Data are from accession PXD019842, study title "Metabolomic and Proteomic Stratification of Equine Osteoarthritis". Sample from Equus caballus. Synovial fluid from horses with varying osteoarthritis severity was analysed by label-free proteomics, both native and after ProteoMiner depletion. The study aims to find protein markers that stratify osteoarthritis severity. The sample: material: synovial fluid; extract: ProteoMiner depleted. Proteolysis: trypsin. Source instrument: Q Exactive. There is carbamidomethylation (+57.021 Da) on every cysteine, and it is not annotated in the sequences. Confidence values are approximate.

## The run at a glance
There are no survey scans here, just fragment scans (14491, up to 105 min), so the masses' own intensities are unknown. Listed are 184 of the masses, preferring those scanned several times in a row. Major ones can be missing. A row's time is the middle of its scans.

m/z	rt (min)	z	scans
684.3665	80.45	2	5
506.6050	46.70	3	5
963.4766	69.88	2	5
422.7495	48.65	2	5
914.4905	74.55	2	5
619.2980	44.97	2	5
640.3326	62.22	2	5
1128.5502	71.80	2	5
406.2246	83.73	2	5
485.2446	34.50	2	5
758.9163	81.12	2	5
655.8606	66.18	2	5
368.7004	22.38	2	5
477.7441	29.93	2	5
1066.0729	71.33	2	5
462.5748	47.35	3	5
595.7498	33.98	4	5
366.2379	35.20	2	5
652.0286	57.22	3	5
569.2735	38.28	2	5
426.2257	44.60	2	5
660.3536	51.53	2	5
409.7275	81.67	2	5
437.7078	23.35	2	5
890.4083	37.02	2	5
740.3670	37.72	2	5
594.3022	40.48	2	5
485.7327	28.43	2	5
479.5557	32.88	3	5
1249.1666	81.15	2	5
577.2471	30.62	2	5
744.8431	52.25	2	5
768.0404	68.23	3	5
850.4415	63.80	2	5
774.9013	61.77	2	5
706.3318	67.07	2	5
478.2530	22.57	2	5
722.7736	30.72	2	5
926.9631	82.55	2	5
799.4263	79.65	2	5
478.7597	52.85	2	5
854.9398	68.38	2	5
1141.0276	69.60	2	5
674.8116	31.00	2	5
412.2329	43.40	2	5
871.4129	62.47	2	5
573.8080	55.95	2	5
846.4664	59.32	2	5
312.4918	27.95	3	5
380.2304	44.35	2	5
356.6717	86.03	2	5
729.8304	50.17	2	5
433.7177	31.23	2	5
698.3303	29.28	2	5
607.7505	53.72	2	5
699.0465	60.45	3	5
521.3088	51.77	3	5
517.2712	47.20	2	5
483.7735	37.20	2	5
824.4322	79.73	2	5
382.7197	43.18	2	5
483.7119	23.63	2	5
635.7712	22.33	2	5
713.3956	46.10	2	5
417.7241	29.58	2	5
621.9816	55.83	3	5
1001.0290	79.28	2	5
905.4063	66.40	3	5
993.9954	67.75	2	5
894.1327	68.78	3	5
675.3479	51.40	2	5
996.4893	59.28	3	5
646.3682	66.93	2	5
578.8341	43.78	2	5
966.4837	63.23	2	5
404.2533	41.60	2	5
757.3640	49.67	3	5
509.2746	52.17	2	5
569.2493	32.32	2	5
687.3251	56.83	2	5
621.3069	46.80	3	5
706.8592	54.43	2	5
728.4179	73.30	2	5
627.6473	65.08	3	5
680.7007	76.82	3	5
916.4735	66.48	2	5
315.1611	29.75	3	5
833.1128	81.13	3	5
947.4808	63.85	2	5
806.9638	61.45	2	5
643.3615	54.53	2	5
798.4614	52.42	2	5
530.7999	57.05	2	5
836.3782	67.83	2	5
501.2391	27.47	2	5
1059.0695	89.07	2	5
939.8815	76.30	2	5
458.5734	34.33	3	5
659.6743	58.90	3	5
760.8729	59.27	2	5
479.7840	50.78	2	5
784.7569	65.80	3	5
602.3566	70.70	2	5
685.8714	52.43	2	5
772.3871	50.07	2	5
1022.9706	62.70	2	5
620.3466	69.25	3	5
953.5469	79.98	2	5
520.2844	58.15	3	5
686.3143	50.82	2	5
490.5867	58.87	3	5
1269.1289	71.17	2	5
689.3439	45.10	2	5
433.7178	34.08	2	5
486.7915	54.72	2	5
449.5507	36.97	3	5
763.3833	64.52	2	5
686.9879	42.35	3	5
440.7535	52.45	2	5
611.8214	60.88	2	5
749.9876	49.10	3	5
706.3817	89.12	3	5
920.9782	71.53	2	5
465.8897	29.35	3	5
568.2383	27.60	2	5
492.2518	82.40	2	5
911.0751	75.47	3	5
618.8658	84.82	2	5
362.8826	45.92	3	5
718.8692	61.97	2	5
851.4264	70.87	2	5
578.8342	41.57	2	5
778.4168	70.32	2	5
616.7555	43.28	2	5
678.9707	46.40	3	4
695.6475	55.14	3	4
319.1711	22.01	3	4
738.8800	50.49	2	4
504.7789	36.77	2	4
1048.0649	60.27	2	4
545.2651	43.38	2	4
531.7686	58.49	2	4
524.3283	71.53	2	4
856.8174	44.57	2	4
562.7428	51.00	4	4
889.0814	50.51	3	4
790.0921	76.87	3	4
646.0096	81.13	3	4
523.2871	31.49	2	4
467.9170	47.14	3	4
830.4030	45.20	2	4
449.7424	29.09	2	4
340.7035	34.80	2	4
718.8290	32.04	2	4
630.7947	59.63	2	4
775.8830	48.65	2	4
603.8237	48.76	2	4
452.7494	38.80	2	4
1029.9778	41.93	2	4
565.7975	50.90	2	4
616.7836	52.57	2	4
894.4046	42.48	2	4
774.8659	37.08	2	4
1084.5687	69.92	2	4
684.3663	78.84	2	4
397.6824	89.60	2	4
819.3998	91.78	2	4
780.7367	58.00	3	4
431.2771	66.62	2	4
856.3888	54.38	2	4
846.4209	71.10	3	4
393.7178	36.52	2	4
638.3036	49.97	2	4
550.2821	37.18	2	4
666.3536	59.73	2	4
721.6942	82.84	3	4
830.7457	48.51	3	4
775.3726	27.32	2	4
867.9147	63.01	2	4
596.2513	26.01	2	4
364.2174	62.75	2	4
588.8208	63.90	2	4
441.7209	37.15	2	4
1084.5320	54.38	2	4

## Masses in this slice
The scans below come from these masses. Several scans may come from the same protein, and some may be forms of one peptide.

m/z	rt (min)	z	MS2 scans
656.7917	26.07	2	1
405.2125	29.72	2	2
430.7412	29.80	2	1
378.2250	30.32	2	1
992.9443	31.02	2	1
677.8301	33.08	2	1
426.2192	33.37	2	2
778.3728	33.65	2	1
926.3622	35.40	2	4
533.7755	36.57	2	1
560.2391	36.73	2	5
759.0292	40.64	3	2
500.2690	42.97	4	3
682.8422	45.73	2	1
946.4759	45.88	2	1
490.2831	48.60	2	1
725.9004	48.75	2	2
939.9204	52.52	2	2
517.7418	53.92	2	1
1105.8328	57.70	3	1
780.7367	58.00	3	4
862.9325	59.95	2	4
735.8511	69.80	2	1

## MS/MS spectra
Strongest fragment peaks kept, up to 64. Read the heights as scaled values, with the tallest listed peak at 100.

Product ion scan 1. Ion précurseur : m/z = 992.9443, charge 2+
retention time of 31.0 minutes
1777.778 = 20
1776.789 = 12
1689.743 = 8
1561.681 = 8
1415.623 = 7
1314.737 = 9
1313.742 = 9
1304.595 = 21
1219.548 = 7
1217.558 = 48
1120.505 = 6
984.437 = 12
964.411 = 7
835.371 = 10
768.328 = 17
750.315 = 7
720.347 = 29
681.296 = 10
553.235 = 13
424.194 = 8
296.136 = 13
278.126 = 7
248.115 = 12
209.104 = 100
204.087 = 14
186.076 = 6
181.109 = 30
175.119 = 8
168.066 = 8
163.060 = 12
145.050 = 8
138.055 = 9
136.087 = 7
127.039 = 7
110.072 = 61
Fragment assignments:
110.07 imm H
175.12 y1
181.11 a2
209.10 b2
278.13 b3-H2O
296.14 b3
424.19 b4
553.24 b5
681.30 b6
720.35 y6
750.32 b7-H2O
768.33 b7
835.37 y7
964.41 y8
984.44 parent-NH3++
1120.51 y10
1217.56 y11
1304.60 y12
1415.62 y13-NH3
1561.68 y14
1689.74 y15
1776.79 y16
1777.78 y16 M+1
Best candidate: HASQEQSPGVEDANCVTR
ID confidence: 0.99
Other possibilities: n/a
Protein: Ceruloplasmin (CP, F6PQ46)

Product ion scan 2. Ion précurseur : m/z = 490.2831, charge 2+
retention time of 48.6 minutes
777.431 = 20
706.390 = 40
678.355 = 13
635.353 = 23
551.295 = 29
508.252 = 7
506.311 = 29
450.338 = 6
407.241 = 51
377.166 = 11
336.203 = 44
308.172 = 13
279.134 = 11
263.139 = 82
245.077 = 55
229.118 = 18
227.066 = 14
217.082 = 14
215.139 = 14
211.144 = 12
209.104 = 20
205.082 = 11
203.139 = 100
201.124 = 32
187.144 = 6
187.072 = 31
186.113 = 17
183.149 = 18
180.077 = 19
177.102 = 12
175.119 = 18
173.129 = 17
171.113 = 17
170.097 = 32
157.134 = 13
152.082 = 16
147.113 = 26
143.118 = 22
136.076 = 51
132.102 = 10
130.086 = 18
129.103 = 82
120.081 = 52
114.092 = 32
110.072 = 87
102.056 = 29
Fragment assignments:
102.06 imm E
110.07 imm H
203.14 y2
308.17 internal VHA
336.20 b3
407.24 b4
506.31 b5
635.35 b6
706.39 b7
777.43 b8
Best candidate: VVHAVEAALA
ID confidence: 0.99
Other possibilities: n/a
Protein: Alpha-2-HS-glycoprotein (AHSG, A0A5F5Q0V8)

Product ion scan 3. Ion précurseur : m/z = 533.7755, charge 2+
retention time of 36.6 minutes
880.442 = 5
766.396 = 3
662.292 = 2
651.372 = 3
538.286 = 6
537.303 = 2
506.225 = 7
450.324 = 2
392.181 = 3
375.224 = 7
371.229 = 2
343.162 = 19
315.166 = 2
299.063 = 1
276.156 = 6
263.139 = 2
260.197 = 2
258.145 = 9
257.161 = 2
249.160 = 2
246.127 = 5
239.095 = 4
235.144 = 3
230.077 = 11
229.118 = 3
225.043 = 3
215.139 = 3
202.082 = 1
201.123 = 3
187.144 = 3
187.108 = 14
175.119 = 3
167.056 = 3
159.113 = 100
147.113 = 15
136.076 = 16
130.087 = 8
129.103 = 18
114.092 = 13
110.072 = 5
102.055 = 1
Fragment assignments:
129.10 y1-H2O
130.09 y1-NH3
136.08 imm Y
147.11 y1
159.11 a2
187.11 b2
201.12 internal DL-CO
202.08 internal ND-CO
229.12 internal DL
230.08 internal ND
235.14 internal YV-CO
258.15 y2-H2O
263.14 internal YV
276.16 y2
343.16 internal NDL
375.22 y3
392.18 internal DLY
506.23 internal NDLY
538.29 y4
651.37 y5
766.40 y6
880.44 y7
Best candidate: SVNDLYVQ[Deamidated]K
ID confidence: 0.99
Other possibilities: n/a
Protein: Serpin family D member 1 (SERPIND1, F7BM31)

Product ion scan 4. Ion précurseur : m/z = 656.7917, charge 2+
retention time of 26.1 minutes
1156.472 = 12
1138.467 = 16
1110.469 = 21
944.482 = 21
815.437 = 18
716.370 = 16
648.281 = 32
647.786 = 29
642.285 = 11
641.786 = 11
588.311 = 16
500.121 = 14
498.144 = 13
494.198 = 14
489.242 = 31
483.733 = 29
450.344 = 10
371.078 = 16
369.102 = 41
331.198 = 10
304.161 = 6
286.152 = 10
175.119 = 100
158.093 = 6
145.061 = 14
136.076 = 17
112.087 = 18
Fragment assignments:
112.09 imm R-NH3
145.06 b2
158.09 y1-NH3
175.12 y1
286.15 y2-H2O
304.16 y2
369.10 b4
489.24 y4
498.14 b5
588.31 y5
647.79 parent-H2O++
648.28 parent-NH3++
716.37 y6
815.44 y7
944.48 y8
1110.47 a11
1138.47 b11
Best candidate: SGSDEVQVGQER with a sodium ion in place of a proton (+21.982 Da); the site is not settled
ID confidence: 0.90
Other possibilities: n/a
Protein: Complement C3 (C3, A0A9L0RG95)

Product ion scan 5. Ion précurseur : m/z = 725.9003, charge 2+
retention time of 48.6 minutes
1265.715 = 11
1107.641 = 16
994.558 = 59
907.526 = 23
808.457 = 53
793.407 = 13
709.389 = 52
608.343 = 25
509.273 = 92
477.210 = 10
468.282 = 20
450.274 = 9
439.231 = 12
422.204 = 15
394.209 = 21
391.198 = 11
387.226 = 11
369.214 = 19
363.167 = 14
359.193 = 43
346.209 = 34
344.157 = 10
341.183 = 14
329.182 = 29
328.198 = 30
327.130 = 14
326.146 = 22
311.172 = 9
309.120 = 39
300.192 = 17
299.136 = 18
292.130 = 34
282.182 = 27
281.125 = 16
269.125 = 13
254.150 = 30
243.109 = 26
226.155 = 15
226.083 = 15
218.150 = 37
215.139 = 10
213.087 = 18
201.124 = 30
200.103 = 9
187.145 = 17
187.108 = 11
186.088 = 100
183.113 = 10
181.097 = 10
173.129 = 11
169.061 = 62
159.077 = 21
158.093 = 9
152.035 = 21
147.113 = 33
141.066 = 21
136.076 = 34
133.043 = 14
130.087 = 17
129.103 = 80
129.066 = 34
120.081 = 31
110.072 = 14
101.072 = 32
Fragment assignments:
101.07 imm Q
129.10 y1-H2O
130.09 y1-NH3
136.08 imm Y
141.07 internal GT-H2O
147.11 y1
158.09 a2
159.08 internal GT
169.06 b2-NH3
186.09 b2
187.11 internal SV
187.15 internal TL-CO
200.10 internal QA
201.12 y2-NH3
215.14 internal TL
218.15 y2
226.08 b3-NH3
243.11 b3
282.18 internal LSV-H2O
292.13 internal YQ
300.19 internal LSV
326.15 b4-H2O
327.13 b4-NH3
328.20 y3-H2O
329.18 y3-NH3
344.16 b4
346.21 y3
359.19 internal GTLS
363.17 internal YQA
387.23 internal SVVT
391.20 internal VYQ
439.23 b5-H2O
509.27 y4
608.34 y5
709.39 y6
808.46 y7
907.53 y8
994.56 y9
1107.64 y10
1265.72 y12
Best candidate: GQGTLSVVTVYQAK
ID confidence: 0.99
Other possibilities: n/a
Protein: a variant or close relative of Complement C3 (C3, A0A9L0RG95)

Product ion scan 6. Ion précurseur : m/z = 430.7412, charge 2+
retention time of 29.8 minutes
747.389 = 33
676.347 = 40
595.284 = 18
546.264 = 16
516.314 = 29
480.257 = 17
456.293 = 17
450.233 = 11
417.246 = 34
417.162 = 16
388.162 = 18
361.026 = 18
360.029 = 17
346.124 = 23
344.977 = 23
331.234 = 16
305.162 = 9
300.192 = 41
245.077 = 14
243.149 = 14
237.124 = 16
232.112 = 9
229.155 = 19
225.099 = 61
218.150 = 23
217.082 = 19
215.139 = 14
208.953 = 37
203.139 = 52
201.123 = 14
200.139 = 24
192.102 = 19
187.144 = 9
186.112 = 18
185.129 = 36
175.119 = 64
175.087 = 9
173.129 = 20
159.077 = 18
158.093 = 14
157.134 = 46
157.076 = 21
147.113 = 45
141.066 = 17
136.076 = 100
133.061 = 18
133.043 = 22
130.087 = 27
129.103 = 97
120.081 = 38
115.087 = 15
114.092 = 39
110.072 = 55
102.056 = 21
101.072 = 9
Fragment assignments:
102.06 imm E
129.10 y1-H2O
130.09 y1-NH3
147.11 y1
157.13 a2
185.13 b2
200.14 y2-H2O
201.12 y2-NH3
218.15 y2
331.23 y3
676.35 y6
747.39 y7
Best candidate: IATDELAK
ID confidence: 0.99
Other possibilities: n/a
Protein: Complement factor H (CFH, F7E3H8)

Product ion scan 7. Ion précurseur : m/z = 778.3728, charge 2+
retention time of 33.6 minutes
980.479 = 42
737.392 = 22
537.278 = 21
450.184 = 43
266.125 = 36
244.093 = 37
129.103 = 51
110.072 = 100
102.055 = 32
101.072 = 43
Fragment assignments:
101.07 imm Q
102.06 imm E
110.07 imm H
244.09 internal NE
266.13 b2
537.28 b5
737.39 b7
980.48 b9
Best candidate: HQGTITVNEEGTQAA
ID confidence: 0.90
Other possibilities: n/a
Protein: Serpin family D member 1 (SERPIND1, F7BM31)

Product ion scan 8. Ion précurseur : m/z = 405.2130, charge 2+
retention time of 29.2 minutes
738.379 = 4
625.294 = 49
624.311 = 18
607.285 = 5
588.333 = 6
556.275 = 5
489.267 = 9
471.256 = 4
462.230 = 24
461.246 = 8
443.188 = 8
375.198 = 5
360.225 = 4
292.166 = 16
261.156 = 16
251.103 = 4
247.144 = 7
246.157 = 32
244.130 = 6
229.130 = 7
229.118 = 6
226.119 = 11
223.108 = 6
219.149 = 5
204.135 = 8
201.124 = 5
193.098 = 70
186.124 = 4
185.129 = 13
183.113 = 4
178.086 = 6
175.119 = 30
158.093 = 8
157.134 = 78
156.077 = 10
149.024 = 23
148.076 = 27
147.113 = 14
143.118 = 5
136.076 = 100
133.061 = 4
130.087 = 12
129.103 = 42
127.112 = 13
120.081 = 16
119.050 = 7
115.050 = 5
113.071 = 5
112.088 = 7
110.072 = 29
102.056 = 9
Fragment assignments:
112.09 imm R-NH3
136.08 imm Y
157.13 a2
158.09 y1-NH3
175.12 y1
185.13 b2
223.11 y4-NH3++
229.13 y2-NH3
246.16 y2
251.10 internal YS
375.20 y3
462.23 y4
607.29 y5-H2O
625.29 y5
738.38 y6
Best candidate: ALYSQ[Deamidated]AR
ID confidence: 0.99
Other possibilities: n/a
Protein: Inter-alpha-trypsin inhibitor heavy chain 2 (ITIH2, F7DAF6)

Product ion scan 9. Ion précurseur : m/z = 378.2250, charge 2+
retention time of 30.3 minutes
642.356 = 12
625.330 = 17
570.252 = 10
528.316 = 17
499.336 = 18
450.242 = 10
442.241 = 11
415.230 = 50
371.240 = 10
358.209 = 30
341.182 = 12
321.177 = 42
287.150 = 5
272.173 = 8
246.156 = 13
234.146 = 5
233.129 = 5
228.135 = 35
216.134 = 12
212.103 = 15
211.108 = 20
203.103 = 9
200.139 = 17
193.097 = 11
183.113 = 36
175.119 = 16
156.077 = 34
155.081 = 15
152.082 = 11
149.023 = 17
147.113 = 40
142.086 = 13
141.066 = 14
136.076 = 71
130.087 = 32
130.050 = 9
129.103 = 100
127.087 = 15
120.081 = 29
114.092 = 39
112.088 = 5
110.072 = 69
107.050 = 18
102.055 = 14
Fragment assignments:
129.10 y1-H2O
130.09 y1-NH3
147.11 y1
200.14 a2
211.11 b2-NH3
228.14 b2
341.18 y3-NH3
358.21 y3
415.23 y4
528.32 y5
625.33 y6-NH3
642.36 y6
Best candidate: LNIGPNK
ID confidence: 0.99
Other possibilities: n/a
Protein: Collagen alpha-3(VI) chain (COL6A3, A0A5F5PTP6)

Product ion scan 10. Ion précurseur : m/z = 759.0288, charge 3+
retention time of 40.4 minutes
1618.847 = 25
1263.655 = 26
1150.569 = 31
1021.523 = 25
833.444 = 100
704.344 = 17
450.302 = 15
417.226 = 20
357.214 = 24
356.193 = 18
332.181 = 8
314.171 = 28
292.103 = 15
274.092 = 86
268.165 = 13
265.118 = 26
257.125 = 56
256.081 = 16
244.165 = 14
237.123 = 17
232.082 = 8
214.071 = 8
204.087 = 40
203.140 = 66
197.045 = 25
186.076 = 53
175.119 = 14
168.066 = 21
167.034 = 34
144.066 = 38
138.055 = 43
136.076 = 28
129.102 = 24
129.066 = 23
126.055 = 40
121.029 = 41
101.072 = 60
Fragment assignments:
101.07 a2
129.07 b2
138.06 oxonium HexNAc fragment
144.07 oxonium HexNAc fragment
168.07 oxonium HexNAc-2H2O
175.12 y1
186.08 oxonium HexNAc-H2O
204.09 oxonium HexNAc
257.13 b3
274.09 oxonium NeuAc-H2O
292.10 oxonium NeuAc
356.19 b4
417.23 y7++
833.44 y7
1021.52 y9
1150.57 y10
1263.66 y11
1618.85 Y0
Best candidate: GAQVLESTPPPHVMR and O-linked sugar of composition HexNAc1Hex1NeuAc1 (+656.228 Da), position not fixed by the fragments
ID confidence: 0.90
Other possibilities: n/a
Protein: Inter-alpha-trypsin inhibitor heavy chain 2 (ITIH2, F7DAF6)

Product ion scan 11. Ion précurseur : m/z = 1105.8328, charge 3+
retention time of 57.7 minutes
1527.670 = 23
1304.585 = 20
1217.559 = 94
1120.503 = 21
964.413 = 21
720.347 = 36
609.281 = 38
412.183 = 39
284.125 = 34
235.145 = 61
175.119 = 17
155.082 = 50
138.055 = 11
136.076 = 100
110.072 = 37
Relative to scan 1, this peptide measures about 1330.60 Da heavier. Recurring here: that scan's y1, y6, y8, y10, y11 and y12.
Fragment assignments:
110.07 imm H
136.08 imm Y
155.08 internal PG
175.12 y1
235.15 a2
284.13 internal PGE
412.18 internal PGEQ
609.28 y11++
720.35 y6
964.41 y8
1120.50 y10
1217.56 y11
1304.59 y12
Best candidate: VYPGEQYTYVMHASQEQSPGVEDANCVTR
ID confidence: 0.60
Other possibilities: other (0.40)
Protein: Ceruloplasmin (CP, F6PQ46), if the peptide is right

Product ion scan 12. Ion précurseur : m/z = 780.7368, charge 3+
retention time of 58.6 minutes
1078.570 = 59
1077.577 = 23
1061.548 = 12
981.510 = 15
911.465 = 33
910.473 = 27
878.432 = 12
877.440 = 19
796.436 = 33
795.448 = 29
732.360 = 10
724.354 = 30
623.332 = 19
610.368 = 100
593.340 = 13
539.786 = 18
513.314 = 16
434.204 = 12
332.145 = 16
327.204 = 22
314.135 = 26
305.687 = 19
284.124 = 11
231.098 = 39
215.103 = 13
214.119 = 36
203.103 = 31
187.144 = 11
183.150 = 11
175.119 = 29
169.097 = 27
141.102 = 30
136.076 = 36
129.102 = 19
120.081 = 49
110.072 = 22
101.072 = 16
Fragment assignments:
101.07 imm Q
120.08 imm F
141.10 internal PA-CO
169.10 internal PA
175.12 y1
203.10 a2
215.10 internal VD
231.10 b2
284.12 internal PAN[Deamidated]
305.69 y5++
314.14 b3-H2O
332.15 b3
434.20 internal TGFQ
513.31 y4
539.79 y10++
593.34 y5-NH3
610.37 y5
732.36 b7-H2O
795.45 y7
878.43 b8
910.47 y8
981.51 y9
1061.55 y10-NH3
1078.57 y10
Best candidate: TETITGFQVDAVPAN[Deamidated]GQPPIQR
ID confidence: 0.85
Other possibilities: other (0.15)
Protein: Fibronectin (FN1, Q28377)

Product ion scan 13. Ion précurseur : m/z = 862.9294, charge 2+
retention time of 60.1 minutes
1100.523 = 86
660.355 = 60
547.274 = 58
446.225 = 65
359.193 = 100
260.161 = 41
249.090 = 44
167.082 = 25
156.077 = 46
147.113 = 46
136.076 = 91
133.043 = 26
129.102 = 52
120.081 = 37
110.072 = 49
Fragment assignments:
129.10 y1-H2O
147.11 y1
249.09 b2
359.19 y3
446.23 y4
547.27 y5
660.36 y6
Best candidate: M[Oxidation]TM[Oxidation]DSAGLLLLTSPDK
ID confidence: 0.90
Other possibilities: n/a
Protein: Inter-alpha-trypsin inhibitor heavy chain 4 (ITIH4, A0A3Q2H3F6)

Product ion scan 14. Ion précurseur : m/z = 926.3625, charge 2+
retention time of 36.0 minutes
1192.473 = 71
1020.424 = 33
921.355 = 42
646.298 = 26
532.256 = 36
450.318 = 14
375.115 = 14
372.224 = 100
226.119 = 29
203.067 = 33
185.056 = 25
Fragment assignments:
185.06 b2-H2O
203.07 b2
226.12 internal PQ
372.22 y3
375.12 b4
532.26 y4
646.30 y5
921.36 y7
1020.42 y8
1192.47 y10
Best candidate: DSDGDGIGDVCDNCPQK
ID confidence: 0.99
Other possibilities: n/a
Protein: Cartilage oligomeric matrix protein (COMP, F6U3D3)

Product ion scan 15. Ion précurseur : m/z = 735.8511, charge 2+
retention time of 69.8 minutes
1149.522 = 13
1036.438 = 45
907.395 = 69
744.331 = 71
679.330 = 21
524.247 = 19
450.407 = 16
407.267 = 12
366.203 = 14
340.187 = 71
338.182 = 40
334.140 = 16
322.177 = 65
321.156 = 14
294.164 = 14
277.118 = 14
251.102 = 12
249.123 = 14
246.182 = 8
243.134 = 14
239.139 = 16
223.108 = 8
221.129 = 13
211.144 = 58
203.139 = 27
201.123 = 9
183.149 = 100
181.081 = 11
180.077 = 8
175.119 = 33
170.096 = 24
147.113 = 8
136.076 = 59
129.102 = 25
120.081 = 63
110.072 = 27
Fragment assignments:
136.08 imm Y
175.12 y1
183.15 internal LP-CO
211.14 internal LP
243.13 internal LE
321.16 y2-NH3
322.18 b3
338.18 y2
340.19 internal PLE
524.25 y4
744.33 y6
907.40 y7
1036.44 y8
1149.52 y9
Best candidate: [Gln->pyro-Glu]-QLPLEYGYGEYR
ID confidence: 0.99
Other possibilities: n/a
Protein: Complement component C8 beta chain (C8B, A0A3Q2LBD1)

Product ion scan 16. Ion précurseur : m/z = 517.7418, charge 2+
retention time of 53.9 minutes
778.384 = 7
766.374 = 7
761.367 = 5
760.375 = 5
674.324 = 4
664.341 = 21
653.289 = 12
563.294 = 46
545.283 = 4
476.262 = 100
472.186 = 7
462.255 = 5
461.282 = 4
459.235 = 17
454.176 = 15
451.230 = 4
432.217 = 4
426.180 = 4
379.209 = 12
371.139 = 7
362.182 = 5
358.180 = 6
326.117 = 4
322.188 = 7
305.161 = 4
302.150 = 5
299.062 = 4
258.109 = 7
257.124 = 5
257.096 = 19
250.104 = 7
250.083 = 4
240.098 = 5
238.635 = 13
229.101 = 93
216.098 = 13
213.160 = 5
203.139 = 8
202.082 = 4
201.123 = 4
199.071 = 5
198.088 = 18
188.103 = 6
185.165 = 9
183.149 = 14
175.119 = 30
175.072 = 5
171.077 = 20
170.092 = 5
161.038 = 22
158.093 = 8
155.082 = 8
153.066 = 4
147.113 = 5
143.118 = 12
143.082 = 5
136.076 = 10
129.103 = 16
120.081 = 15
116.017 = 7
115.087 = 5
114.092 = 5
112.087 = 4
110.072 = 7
Fragment assignments: no assignments
Best candidate: none found

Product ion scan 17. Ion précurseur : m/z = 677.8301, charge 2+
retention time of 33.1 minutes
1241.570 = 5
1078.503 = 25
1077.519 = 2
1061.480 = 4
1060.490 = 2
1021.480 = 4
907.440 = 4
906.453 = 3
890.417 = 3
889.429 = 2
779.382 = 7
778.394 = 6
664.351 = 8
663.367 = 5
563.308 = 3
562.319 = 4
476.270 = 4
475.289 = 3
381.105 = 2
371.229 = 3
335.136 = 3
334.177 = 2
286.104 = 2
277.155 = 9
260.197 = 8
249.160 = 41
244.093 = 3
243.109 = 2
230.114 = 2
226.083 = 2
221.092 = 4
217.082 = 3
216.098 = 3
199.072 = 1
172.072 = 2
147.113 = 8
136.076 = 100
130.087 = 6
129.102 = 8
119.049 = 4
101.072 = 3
Fragment assignments:
101.07 imm Q
129.10 y1-H2O
130.09 y1-NH3
136.08 imm Y
147.11 y1
172.07 internal GN
199.07 internal DT-H2O
216.10 internal SQ
217.08 internal DT
221.09 internal YG
244.09 internal NQ[Deamidated]
249.16 a2
260.20 y2
277.16 b2
334.18 b3
335.14 internal YGN
371.23 y3-NH3
475.29 y4
562.32 y5
663.37 y6
778.39 y7
889.43 y8-H2O
890.42 y8-NH3
907.44 y8
1021.48 y9
1060.49 y10-H2O
1061.48 y10-NH3
1078.50 y10
1241.57 y11
Best candidate: IYGNQ[Deamidated]DTSSQLK
ID confidence: 0.40
Other possibilities: IYGNQDTSSQ[Deamidated]LK (0.25); IYGN[Deamidated]QDTSSQLK (0.25)
Protein: Inter-alpha-trypsin inhibitor heavy chain 2 (ITIH2, F7DAF6)

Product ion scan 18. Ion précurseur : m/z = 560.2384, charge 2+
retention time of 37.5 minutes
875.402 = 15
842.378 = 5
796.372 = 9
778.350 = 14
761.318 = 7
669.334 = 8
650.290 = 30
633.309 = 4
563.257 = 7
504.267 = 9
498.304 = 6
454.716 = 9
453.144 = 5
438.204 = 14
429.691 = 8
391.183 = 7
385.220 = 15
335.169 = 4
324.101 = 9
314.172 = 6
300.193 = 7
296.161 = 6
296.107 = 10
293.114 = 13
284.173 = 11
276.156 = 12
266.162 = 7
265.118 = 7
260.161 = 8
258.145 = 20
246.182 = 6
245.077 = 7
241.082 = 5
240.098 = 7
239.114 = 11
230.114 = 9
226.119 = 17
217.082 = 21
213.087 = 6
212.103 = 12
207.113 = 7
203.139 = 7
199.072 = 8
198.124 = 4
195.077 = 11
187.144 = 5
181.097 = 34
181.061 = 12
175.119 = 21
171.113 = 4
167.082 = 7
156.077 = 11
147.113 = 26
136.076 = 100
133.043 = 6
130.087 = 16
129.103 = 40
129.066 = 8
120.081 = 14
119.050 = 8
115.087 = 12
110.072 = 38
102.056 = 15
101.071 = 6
Fragment assignments:
102.06 imm E
129.10 y1-H2O
130.09 y1-NH3
133.04 imm C(cam)
136.08 imm Y
147.11 y1
258.15 y2-H2O
276.16 y2
296.11 a2
324.10 b2
391.18 y3
453.14 internal CYE
504.27 y4
633.31 y5
796.37 y6
Best candidate: YCYELDEK
ID confidence: 0.99
Other possibilities: n/a
Protein: Vitronectin (VTN, F6V881)

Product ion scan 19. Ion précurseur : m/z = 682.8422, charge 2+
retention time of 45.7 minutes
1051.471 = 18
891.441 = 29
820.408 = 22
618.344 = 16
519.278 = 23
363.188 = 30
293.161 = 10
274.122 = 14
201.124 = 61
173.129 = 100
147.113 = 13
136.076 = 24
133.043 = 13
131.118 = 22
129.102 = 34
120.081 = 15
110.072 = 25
Fragment assignments:
129.10 y1-H2O
133.04 imm C(cam)
147.11 y1
173.13 a2
201.12 b2
274.12 internal LC
363.19 y3
519.28 y5
618.34 y6
820.41 y8
891.44 y9
1051.47 y10
Best candidate: SLLCASDVGVSEK
ID confidence: 0.99
Other possibilities: n/a
Protein: Alpha-2-macroglobulin (A2M, F6QAD8)

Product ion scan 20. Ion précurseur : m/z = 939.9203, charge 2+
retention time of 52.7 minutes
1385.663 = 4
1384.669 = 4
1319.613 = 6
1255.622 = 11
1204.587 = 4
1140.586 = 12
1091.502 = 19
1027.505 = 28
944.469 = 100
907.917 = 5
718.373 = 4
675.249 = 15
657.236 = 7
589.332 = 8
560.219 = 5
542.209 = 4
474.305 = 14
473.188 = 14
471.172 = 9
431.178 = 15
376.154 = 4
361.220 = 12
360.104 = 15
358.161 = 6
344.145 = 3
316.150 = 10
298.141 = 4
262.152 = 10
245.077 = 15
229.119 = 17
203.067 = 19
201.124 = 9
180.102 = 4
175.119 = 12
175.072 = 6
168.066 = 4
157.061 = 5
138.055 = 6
Fragment assignments:
175.07 a2
175.12 y1
201.12 internal DL-CO
203.07 b2
229.12 internal DL
245.08 internal DE
262.15 y2
298.14 b3-H2O
316.15 b3
344.15 internal DLD
358.16 internal LDE
360.10 internal DED
361.22 y3
376.15 internal DIM[Oxidation]
431.18 b4
471.17 internal PEED
473.19 internal DLDE
474.31 y4
542.21 b5-H2O
560.22 b5
589.33 y5
657.24 b6-H2O
675.25 b6
718.37 y6
907.92 parent-CH4SO++
944.47 y8
1027.51 y9-CH4SO
1091.50 y9
1140.59 y10-CH4SO
1204.59 y10
1255.62 y11-CH4SO
1319.61 y11
Best candidate: SDLDEDIM[Oxidation]PEEDIVSR
ID confidence: 0.99
Other possibilities: n/a
Protein: Complement C3 (C3, A0A9L0RG95)

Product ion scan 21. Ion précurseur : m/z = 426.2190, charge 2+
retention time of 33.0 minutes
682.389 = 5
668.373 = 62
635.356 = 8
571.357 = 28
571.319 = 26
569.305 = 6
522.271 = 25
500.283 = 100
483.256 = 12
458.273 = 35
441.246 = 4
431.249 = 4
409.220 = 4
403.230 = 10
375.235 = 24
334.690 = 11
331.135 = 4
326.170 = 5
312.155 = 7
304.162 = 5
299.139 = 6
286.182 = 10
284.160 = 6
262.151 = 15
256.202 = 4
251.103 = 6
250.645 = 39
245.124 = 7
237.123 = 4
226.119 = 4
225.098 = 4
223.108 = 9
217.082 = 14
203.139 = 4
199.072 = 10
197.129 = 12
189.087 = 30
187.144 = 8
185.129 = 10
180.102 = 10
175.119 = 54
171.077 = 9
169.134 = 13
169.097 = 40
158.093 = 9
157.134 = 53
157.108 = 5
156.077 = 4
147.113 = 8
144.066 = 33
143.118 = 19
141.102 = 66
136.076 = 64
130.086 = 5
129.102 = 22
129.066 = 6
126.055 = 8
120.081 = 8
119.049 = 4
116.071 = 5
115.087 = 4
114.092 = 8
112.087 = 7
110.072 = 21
Fragment assignments:
112.09 imm R-NH3
157.11 y1-H2O
158.09 y1-NH3
175.12 y1
189.09 a2
199.07 b2-H2O
217.08 b2
245.12 y2-NH3
262.15 y2
312.16 b3-H2O
375.24 y3
458.27 y4-CH4SO
522.27 y4
571.36 y5-CH4SO
635.36 y5
Best candidate: DTLM[Oxidation]ISR
ID confidence: 0.85
Other possibilities: other (0.15)

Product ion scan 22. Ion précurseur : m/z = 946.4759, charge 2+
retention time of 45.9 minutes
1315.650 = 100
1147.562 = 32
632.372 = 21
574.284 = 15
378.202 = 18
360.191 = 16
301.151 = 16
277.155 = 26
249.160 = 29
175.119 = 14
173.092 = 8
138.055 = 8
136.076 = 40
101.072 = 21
Fragment assignments:
101.07 imm Q
136.08 imm Y
173.09 internal TA
175.12 y1
249.16 a2
277.16 b2
301.15 internal TAQ
360.19 b3-H2O
378.20 b3
574.28 y11++
632.37 y6
1147.56 y11
1315.65 y13
Best candidate: YLTAQPAPSSEDLSVASR
ID confidence: 0.90
Other possibilities: n/a
Protein: Pregnancy zone protein (LOC100061763, F6REX3)

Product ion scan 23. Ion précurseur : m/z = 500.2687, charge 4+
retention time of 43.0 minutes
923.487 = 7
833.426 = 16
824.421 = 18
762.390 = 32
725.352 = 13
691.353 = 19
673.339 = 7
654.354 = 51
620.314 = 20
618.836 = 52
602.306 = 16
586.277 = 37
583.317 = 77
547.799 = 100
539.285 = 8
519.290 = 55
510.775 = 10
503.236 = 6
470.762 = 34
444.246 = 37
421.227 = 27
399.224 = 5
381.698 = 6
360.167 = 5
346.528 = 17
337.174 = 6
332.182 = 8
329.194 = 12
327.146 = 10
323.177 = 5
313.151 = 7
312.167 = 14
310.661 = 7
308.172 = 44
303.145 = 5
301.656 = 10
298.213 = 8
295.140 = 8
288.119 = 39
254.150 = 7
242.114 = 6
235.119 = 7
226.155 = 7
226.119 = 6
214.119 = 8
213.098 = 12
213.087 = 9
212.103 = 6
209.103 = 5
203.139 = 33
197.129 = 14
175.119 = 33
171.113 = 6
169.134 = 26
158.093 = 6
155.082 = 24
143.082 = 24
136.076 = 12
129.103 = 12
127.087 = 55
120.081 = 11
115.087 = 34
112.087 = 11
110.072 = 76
Fragment assignments:
110.07 imm H
112.09 imm R-NH3
115.09 internal AA-CO
127.09 internal GP-CO
143.08 internal AA
155.08 internal GP
158.09 y1-NH3
169.13 internal PV-CO
171.11 b2
175.12 y1
197.13 internal PV
209.10 internal AH
212.10 internal PN
214.12 internal AAA
226.12 internal AGP
235.12 internal HP
254.15 internal GPV
295.14 internal PNT-H2O
301.66 b6-H2O++
308.17 b3
310.66 b6++
312.17 y3-NH3
313.15 internal PNT
329.19 y3
337.17 b7-H2O++
346.53 y9+++
381.70 b8++
421.23 y7++
470.76 y8++
510.78 y9-NH3++
519.29 y9++
539.29 y10-NH3++
547.80 y10++
583.32 y11++
586.28 y5
602.31 b6-H2O
618.84 y12++
620.31 b6
654.35 y13++
673.34 b7-H2O
691.35 b7
725.35 y6-NH3
762.39 b8
824.42 y7-NH3
833.43 b9
923.49 y8-NH3
Best candidate: VAHPNTAAAAGPVVRPCPGR
ID confidence: 0.99
Other possibilities: n/a
Protein: Alpha-2-HS-glycoprotein (AHSG, A0A5F5Q0V8)

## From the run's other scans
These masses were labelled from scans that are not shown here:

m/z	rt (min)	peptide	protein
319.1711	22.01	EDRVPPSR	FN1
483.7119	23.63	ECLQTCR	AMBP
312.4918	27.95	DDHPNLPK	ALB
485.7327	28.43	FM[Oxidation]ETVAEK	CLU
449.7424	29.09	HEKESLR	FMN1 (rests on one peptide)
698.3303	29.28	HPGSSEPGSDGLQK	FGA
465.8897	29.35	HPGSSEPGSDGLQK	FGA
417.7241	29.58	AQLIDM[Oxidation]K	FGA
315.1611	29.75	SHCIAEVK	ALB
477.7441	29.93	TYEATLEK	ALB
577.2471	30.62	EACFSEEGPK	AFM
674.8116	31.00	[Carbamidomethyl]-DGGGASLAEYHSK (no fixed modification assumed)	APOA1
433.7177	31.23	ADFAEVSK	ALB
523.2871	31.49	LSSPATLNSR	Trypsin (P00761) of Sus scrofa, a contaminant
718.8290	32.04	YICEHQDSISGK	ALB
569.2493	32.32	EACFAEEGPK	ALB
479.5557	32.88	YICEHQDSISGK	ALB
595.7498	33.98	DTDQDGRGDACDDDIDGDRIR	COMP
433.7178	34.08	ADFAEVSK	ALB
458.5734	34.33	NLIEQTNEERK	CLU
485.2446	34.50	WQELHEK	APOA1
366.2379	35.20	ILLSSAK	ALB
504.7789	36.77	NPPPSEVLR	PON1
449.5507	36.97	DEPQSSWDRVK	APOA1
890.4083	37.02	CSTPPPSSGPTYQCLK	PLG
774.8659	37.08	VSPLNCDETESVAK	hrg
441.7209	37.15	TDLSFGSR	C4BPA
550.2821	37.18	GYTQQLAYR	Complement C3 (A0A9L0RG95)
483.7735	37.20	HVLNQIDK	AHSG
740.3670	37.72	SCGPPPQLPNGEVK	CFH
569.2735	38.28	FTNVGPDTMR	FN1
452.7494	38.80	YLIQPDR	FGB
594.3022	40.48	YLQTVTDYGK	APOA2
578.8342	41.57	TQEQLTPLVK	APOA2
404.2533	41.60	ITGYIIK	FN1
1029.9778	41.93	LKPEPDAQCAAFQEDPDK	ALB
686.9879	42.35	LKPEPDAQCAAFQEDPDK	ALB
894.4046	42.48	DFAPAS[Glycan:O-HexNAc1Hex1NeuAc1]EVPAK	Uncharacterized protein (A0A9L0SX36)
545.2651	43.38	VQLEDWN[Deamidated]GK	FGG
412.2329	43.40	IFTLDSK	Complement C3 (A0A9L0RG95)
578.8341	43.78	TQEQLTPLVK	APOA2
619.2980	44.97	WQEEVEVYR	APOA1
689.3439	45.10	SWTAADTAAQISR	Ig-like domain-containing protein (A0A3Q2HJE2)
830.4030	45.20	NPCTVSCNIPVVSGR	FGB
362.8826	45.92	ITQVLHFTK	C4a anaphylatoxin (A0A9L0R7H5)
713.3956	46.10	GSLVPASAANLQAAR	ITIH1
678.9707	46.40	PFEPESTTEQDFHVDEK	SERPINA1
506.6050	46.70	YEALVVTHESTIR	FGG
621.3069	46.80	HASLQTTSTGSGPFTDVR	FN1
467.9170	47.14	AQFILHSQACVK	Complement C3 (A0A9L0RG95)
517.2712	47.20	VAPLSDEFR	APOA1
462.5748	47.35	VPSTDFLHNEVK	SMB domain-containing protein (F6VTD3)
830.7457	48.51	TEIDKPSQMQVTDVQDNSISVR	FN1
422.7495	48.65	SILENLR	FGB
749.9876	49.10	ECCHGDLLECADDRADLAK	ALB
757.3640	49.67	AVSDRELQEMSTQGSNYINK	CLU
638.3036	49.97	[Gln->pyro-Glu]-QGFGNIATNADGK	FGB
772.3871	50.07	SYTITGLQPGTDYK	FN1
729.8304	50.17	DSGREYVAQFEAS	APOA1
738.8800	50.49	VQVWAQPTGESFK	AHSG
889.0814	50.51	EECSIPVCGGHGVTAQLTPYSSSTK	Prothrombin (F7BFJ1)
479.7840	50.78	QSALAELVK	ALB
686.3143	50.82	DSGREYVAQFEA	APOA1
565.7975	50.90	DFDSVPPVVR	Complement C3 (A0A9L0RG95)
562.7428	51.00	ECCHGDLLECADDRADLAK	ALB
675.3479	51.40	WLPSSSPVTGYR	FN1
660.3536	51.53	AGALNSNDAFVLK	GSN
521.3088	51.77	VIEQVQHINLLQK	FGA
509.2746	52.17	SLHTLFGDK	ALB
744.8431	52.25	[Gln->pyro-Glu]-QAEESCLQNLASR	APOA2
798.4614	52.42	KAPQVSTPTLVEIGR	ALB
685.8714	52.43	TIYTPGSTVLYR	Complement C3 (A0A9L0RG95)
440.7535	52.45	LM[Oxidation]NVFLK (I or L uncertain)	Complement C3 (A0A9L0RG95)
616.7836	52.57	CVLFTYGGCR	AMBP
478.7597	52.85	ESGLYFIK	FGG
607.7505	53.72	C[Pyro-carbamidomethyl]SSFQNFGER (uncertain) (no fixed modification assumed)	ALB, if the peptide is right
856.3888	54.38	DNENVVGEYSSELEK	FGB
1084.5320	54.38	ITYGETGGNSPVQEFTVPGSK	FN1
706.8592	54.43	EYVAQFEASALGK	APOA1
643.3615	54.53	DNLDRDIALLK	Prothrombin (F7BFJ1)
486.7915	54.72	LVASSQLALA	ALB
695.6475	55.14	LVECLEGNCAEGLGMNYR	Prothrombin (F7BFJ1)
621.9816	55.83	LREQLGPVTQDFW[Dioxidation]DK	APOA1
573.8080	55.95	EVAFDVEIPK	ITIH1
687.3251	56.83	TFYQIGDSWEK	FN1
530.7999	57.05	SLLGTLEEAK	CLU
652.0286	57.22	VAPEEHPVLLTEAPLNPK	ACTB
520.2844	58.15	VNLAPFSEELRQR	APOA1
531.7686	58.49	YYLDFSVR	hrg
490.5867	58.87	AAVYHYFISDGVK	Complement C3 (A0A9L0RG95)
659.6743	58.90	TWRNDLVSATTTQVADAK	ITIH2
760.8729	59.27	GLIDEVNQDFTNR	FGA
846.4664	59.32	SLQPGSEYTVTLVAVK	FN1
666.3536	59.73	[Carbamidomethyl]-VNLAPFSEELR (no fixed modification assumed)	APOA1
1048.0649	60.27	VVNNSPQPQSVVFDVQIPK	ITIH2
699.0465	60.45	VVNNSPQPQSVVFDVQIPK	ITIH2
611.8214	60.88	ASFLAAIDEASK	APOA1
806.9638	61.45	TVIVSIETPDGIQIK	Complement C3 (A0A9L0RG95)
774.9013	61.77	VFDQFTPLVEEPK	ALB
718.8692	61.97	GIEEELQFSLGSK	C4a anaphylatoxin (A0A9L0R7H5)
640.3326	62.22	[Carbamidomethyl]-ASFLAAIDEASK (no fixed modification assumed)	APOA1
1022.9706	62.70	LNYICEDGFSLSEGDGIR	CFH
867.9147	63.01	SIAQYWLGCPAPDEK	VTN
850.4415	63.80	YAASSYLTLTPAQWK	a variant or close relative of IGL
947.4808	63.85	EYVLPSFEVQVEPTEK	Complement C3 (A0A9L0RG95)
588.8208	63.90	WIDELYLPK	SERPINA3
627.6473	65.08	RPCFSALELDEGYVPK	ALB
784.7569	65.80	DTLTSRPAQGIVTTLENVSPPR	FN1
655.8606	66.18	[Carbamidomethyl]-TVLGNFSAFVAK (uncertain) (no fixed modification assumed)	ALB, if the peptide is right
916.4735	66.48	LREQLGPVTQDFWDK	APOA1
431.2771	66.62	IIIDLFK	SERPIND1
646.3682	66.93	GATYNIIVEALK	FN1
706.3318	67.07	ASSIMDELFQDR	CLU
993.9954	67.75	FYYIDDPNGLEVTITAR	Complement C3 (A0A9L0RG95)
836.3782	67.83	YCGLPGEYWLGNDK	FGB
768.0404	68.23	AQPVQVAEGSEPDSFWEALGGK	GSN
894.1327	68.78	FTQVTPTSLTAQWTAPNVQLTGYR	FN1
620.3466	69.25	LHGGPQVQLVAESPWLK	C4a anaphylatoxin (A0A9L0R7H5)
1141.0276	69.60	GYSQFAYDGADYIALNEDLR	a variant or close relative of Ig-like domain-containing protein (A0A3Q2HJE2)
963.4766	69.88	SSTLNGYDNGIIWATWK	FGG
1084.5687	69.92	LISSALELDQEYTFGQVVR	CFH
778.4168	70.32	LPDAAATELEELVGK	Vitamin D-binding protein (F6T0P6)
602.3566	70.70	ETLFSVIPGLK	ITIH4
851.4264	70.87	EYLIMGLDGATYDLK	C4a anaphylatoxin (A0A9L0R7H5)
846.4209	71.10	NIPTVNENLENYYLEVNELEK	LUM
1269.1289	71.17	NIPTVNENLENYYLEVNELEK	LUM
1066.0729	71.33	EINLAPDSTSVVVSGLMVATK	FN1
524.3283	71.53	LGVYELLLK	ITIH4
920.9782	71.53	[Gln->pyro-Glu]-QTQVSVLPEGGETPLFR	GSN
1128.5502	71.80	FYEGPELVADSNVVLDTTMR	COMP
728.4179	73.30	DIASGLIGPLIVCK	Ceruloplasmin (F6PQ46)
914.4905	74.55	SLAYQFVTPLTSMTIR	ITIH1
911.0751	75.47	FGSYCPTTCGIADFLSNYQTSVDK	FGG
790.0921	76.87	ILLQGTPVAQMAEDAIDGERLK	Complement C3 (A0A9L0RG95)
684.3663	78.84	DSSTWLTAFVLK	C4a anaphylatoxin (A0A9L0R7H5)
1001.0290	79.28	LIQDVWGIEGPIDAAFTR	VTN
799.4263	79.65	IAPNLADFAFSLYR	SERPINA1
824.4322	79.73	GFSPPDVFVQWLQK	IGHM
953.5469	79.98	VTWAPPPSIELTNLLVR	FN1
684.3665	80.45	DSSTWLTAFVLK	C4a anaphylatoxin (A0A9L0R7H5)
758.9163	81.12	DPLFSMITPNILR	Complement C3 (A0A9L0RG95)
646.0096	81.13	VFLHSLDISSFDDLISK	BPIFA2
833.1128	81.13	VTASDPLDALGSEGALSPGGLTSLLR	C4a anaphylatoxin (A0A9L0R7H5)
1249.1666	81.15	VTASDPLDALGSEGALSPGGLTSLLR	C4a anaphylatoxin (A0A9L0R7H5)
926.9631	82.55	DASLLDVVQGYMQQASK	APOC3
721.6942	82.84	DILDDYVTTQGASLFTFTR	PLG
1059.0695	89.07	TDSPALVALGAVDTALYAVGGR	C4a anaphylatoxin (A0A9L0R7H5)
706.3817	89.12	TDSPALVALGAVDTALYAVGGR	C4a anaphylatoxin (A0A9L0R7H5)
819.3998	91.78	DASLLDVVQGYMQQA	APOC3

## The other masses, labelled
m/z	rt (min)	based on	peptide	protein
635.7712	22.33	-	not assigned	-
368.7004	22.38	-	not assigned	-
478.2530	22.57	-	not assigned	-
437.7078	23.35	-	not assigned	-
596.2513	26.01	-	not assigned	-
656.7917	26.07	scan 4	SGSDEVQVGQER with a sodium ion in place of a proton (+21.982 Da); the site is not settled	Complement C3 (A0A9L0RG95)
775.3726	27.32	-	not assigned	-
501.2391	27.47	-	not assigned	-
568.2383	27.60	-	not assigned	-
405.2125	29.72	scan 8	ALYSQ[Deamidated]AR	ITIH2
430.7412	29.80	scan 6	IATDELAK	CFH
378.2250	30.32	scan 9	LNIGPNK	COL6A3
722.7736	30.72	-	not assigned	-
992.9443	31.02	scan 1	HASQEQSPGVEDANCVTR	Ceruloplasmin (F6PQ46)
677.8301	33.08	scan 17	IYGNQ[Deamidated]DTSSQLK (site uncertain)	ITIH2
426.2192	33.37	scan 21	DTLM[Oxidation]ISR	-
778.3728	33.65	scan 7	HQGTITVNEEGTQAA	SERPIND1
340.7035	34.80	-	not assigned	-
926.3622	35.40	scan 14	DSDGDGIGDVCDNCPQK	COMP
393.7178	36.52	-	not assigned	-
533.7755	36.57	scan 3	SVNDLYVQ[Deamidated]K	SERPIND1
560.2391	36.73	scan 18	YCYELDEK	VTN
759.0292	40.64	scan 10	GAQVLESTPPPHVMR and O-linked sugar of composition HexNAc1Hex1NeuAc1 (+656.228 Da), position not fixed by the fragments	ITIH2
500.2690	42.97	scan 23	VAHPNTAAAAGPVVRPCPGR	AHSG
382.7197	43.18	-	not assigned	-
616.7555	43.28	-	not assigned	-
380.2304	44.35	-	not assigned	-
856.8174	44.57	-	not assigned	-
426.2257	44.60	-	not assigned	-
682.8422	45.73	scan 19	SLLCASDVGVSEK	A2M
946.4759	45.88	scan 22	YLTAQPAPSSEDLSVASR	Pregnancy zone protein (F6REX3)
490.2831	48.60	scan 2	VVHAVEAALA	AHSG
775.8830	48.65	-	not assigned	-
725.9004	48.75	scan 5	GQGTLSVVTVYQAK	a variant or close relative of Complement C3 (A0A9L0RG95)
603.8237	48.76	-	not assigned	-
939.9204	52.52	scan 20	SDLDEDIM[Oxidation]PEEDIVSR	Complement C3 (A0A9L0RG95)
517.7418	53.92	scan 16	not assigned	-
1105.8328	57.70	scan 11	VYPGEQYTYVMHASQEQSPGVEDANCVTR (uncertain)	Ceruloplasmin (F6PQ46), if the peptide is right
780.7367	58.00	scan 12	TETITGFQVDAVPAN[Deamidated]GQPPIQR	FN1
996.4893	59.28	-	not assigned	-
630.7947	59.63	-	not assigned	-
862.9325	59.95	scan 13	M[Oxidation]TM[Oxidation]DSAGLLLLTSPDK	ITIH4
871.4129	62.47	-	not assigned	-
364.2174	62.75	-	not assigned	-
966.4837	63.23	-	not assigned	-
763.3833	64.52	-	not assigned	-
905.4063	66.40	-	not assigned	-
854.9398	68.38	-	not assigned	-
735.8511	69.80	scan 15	[Gln->pyro-Glu]-QLPLEYGYGEYR	C8B
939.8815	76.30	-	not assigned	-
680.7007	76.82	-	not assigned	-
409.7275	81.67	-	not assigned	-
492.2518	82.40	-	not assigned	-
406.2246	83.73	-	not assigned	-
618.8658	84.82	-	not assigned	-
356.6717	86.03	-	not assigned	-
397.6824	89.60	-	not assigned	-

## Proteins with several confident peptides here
- Scans 2 and 23: 2 peptides of Alpha-2-HS-glycoprotein (AHSG, A0A5F5Q0V8). These scans cover residues 159-168 and 338-357 of its 363 residues.
- Scans 3 and 7: 2 peptides of Serpin family D member 1 (SERPIND1, F7BM31). These scans cover residues 217-225 and 436-450 of its 496 residues.
- Scans 4, 5 and 20: 3 peptides of Complement C3 (C3, A0A9L0RG95) or of its close relatives.
- Scans 8, 10 and 17: 3 peptides of Inter-alpha-trypsin inhibitor heavy chain 2 (ITIH2, F7DAF6). These scans cover residues 140-146, 476-487 and 684-698 of its 946 residues.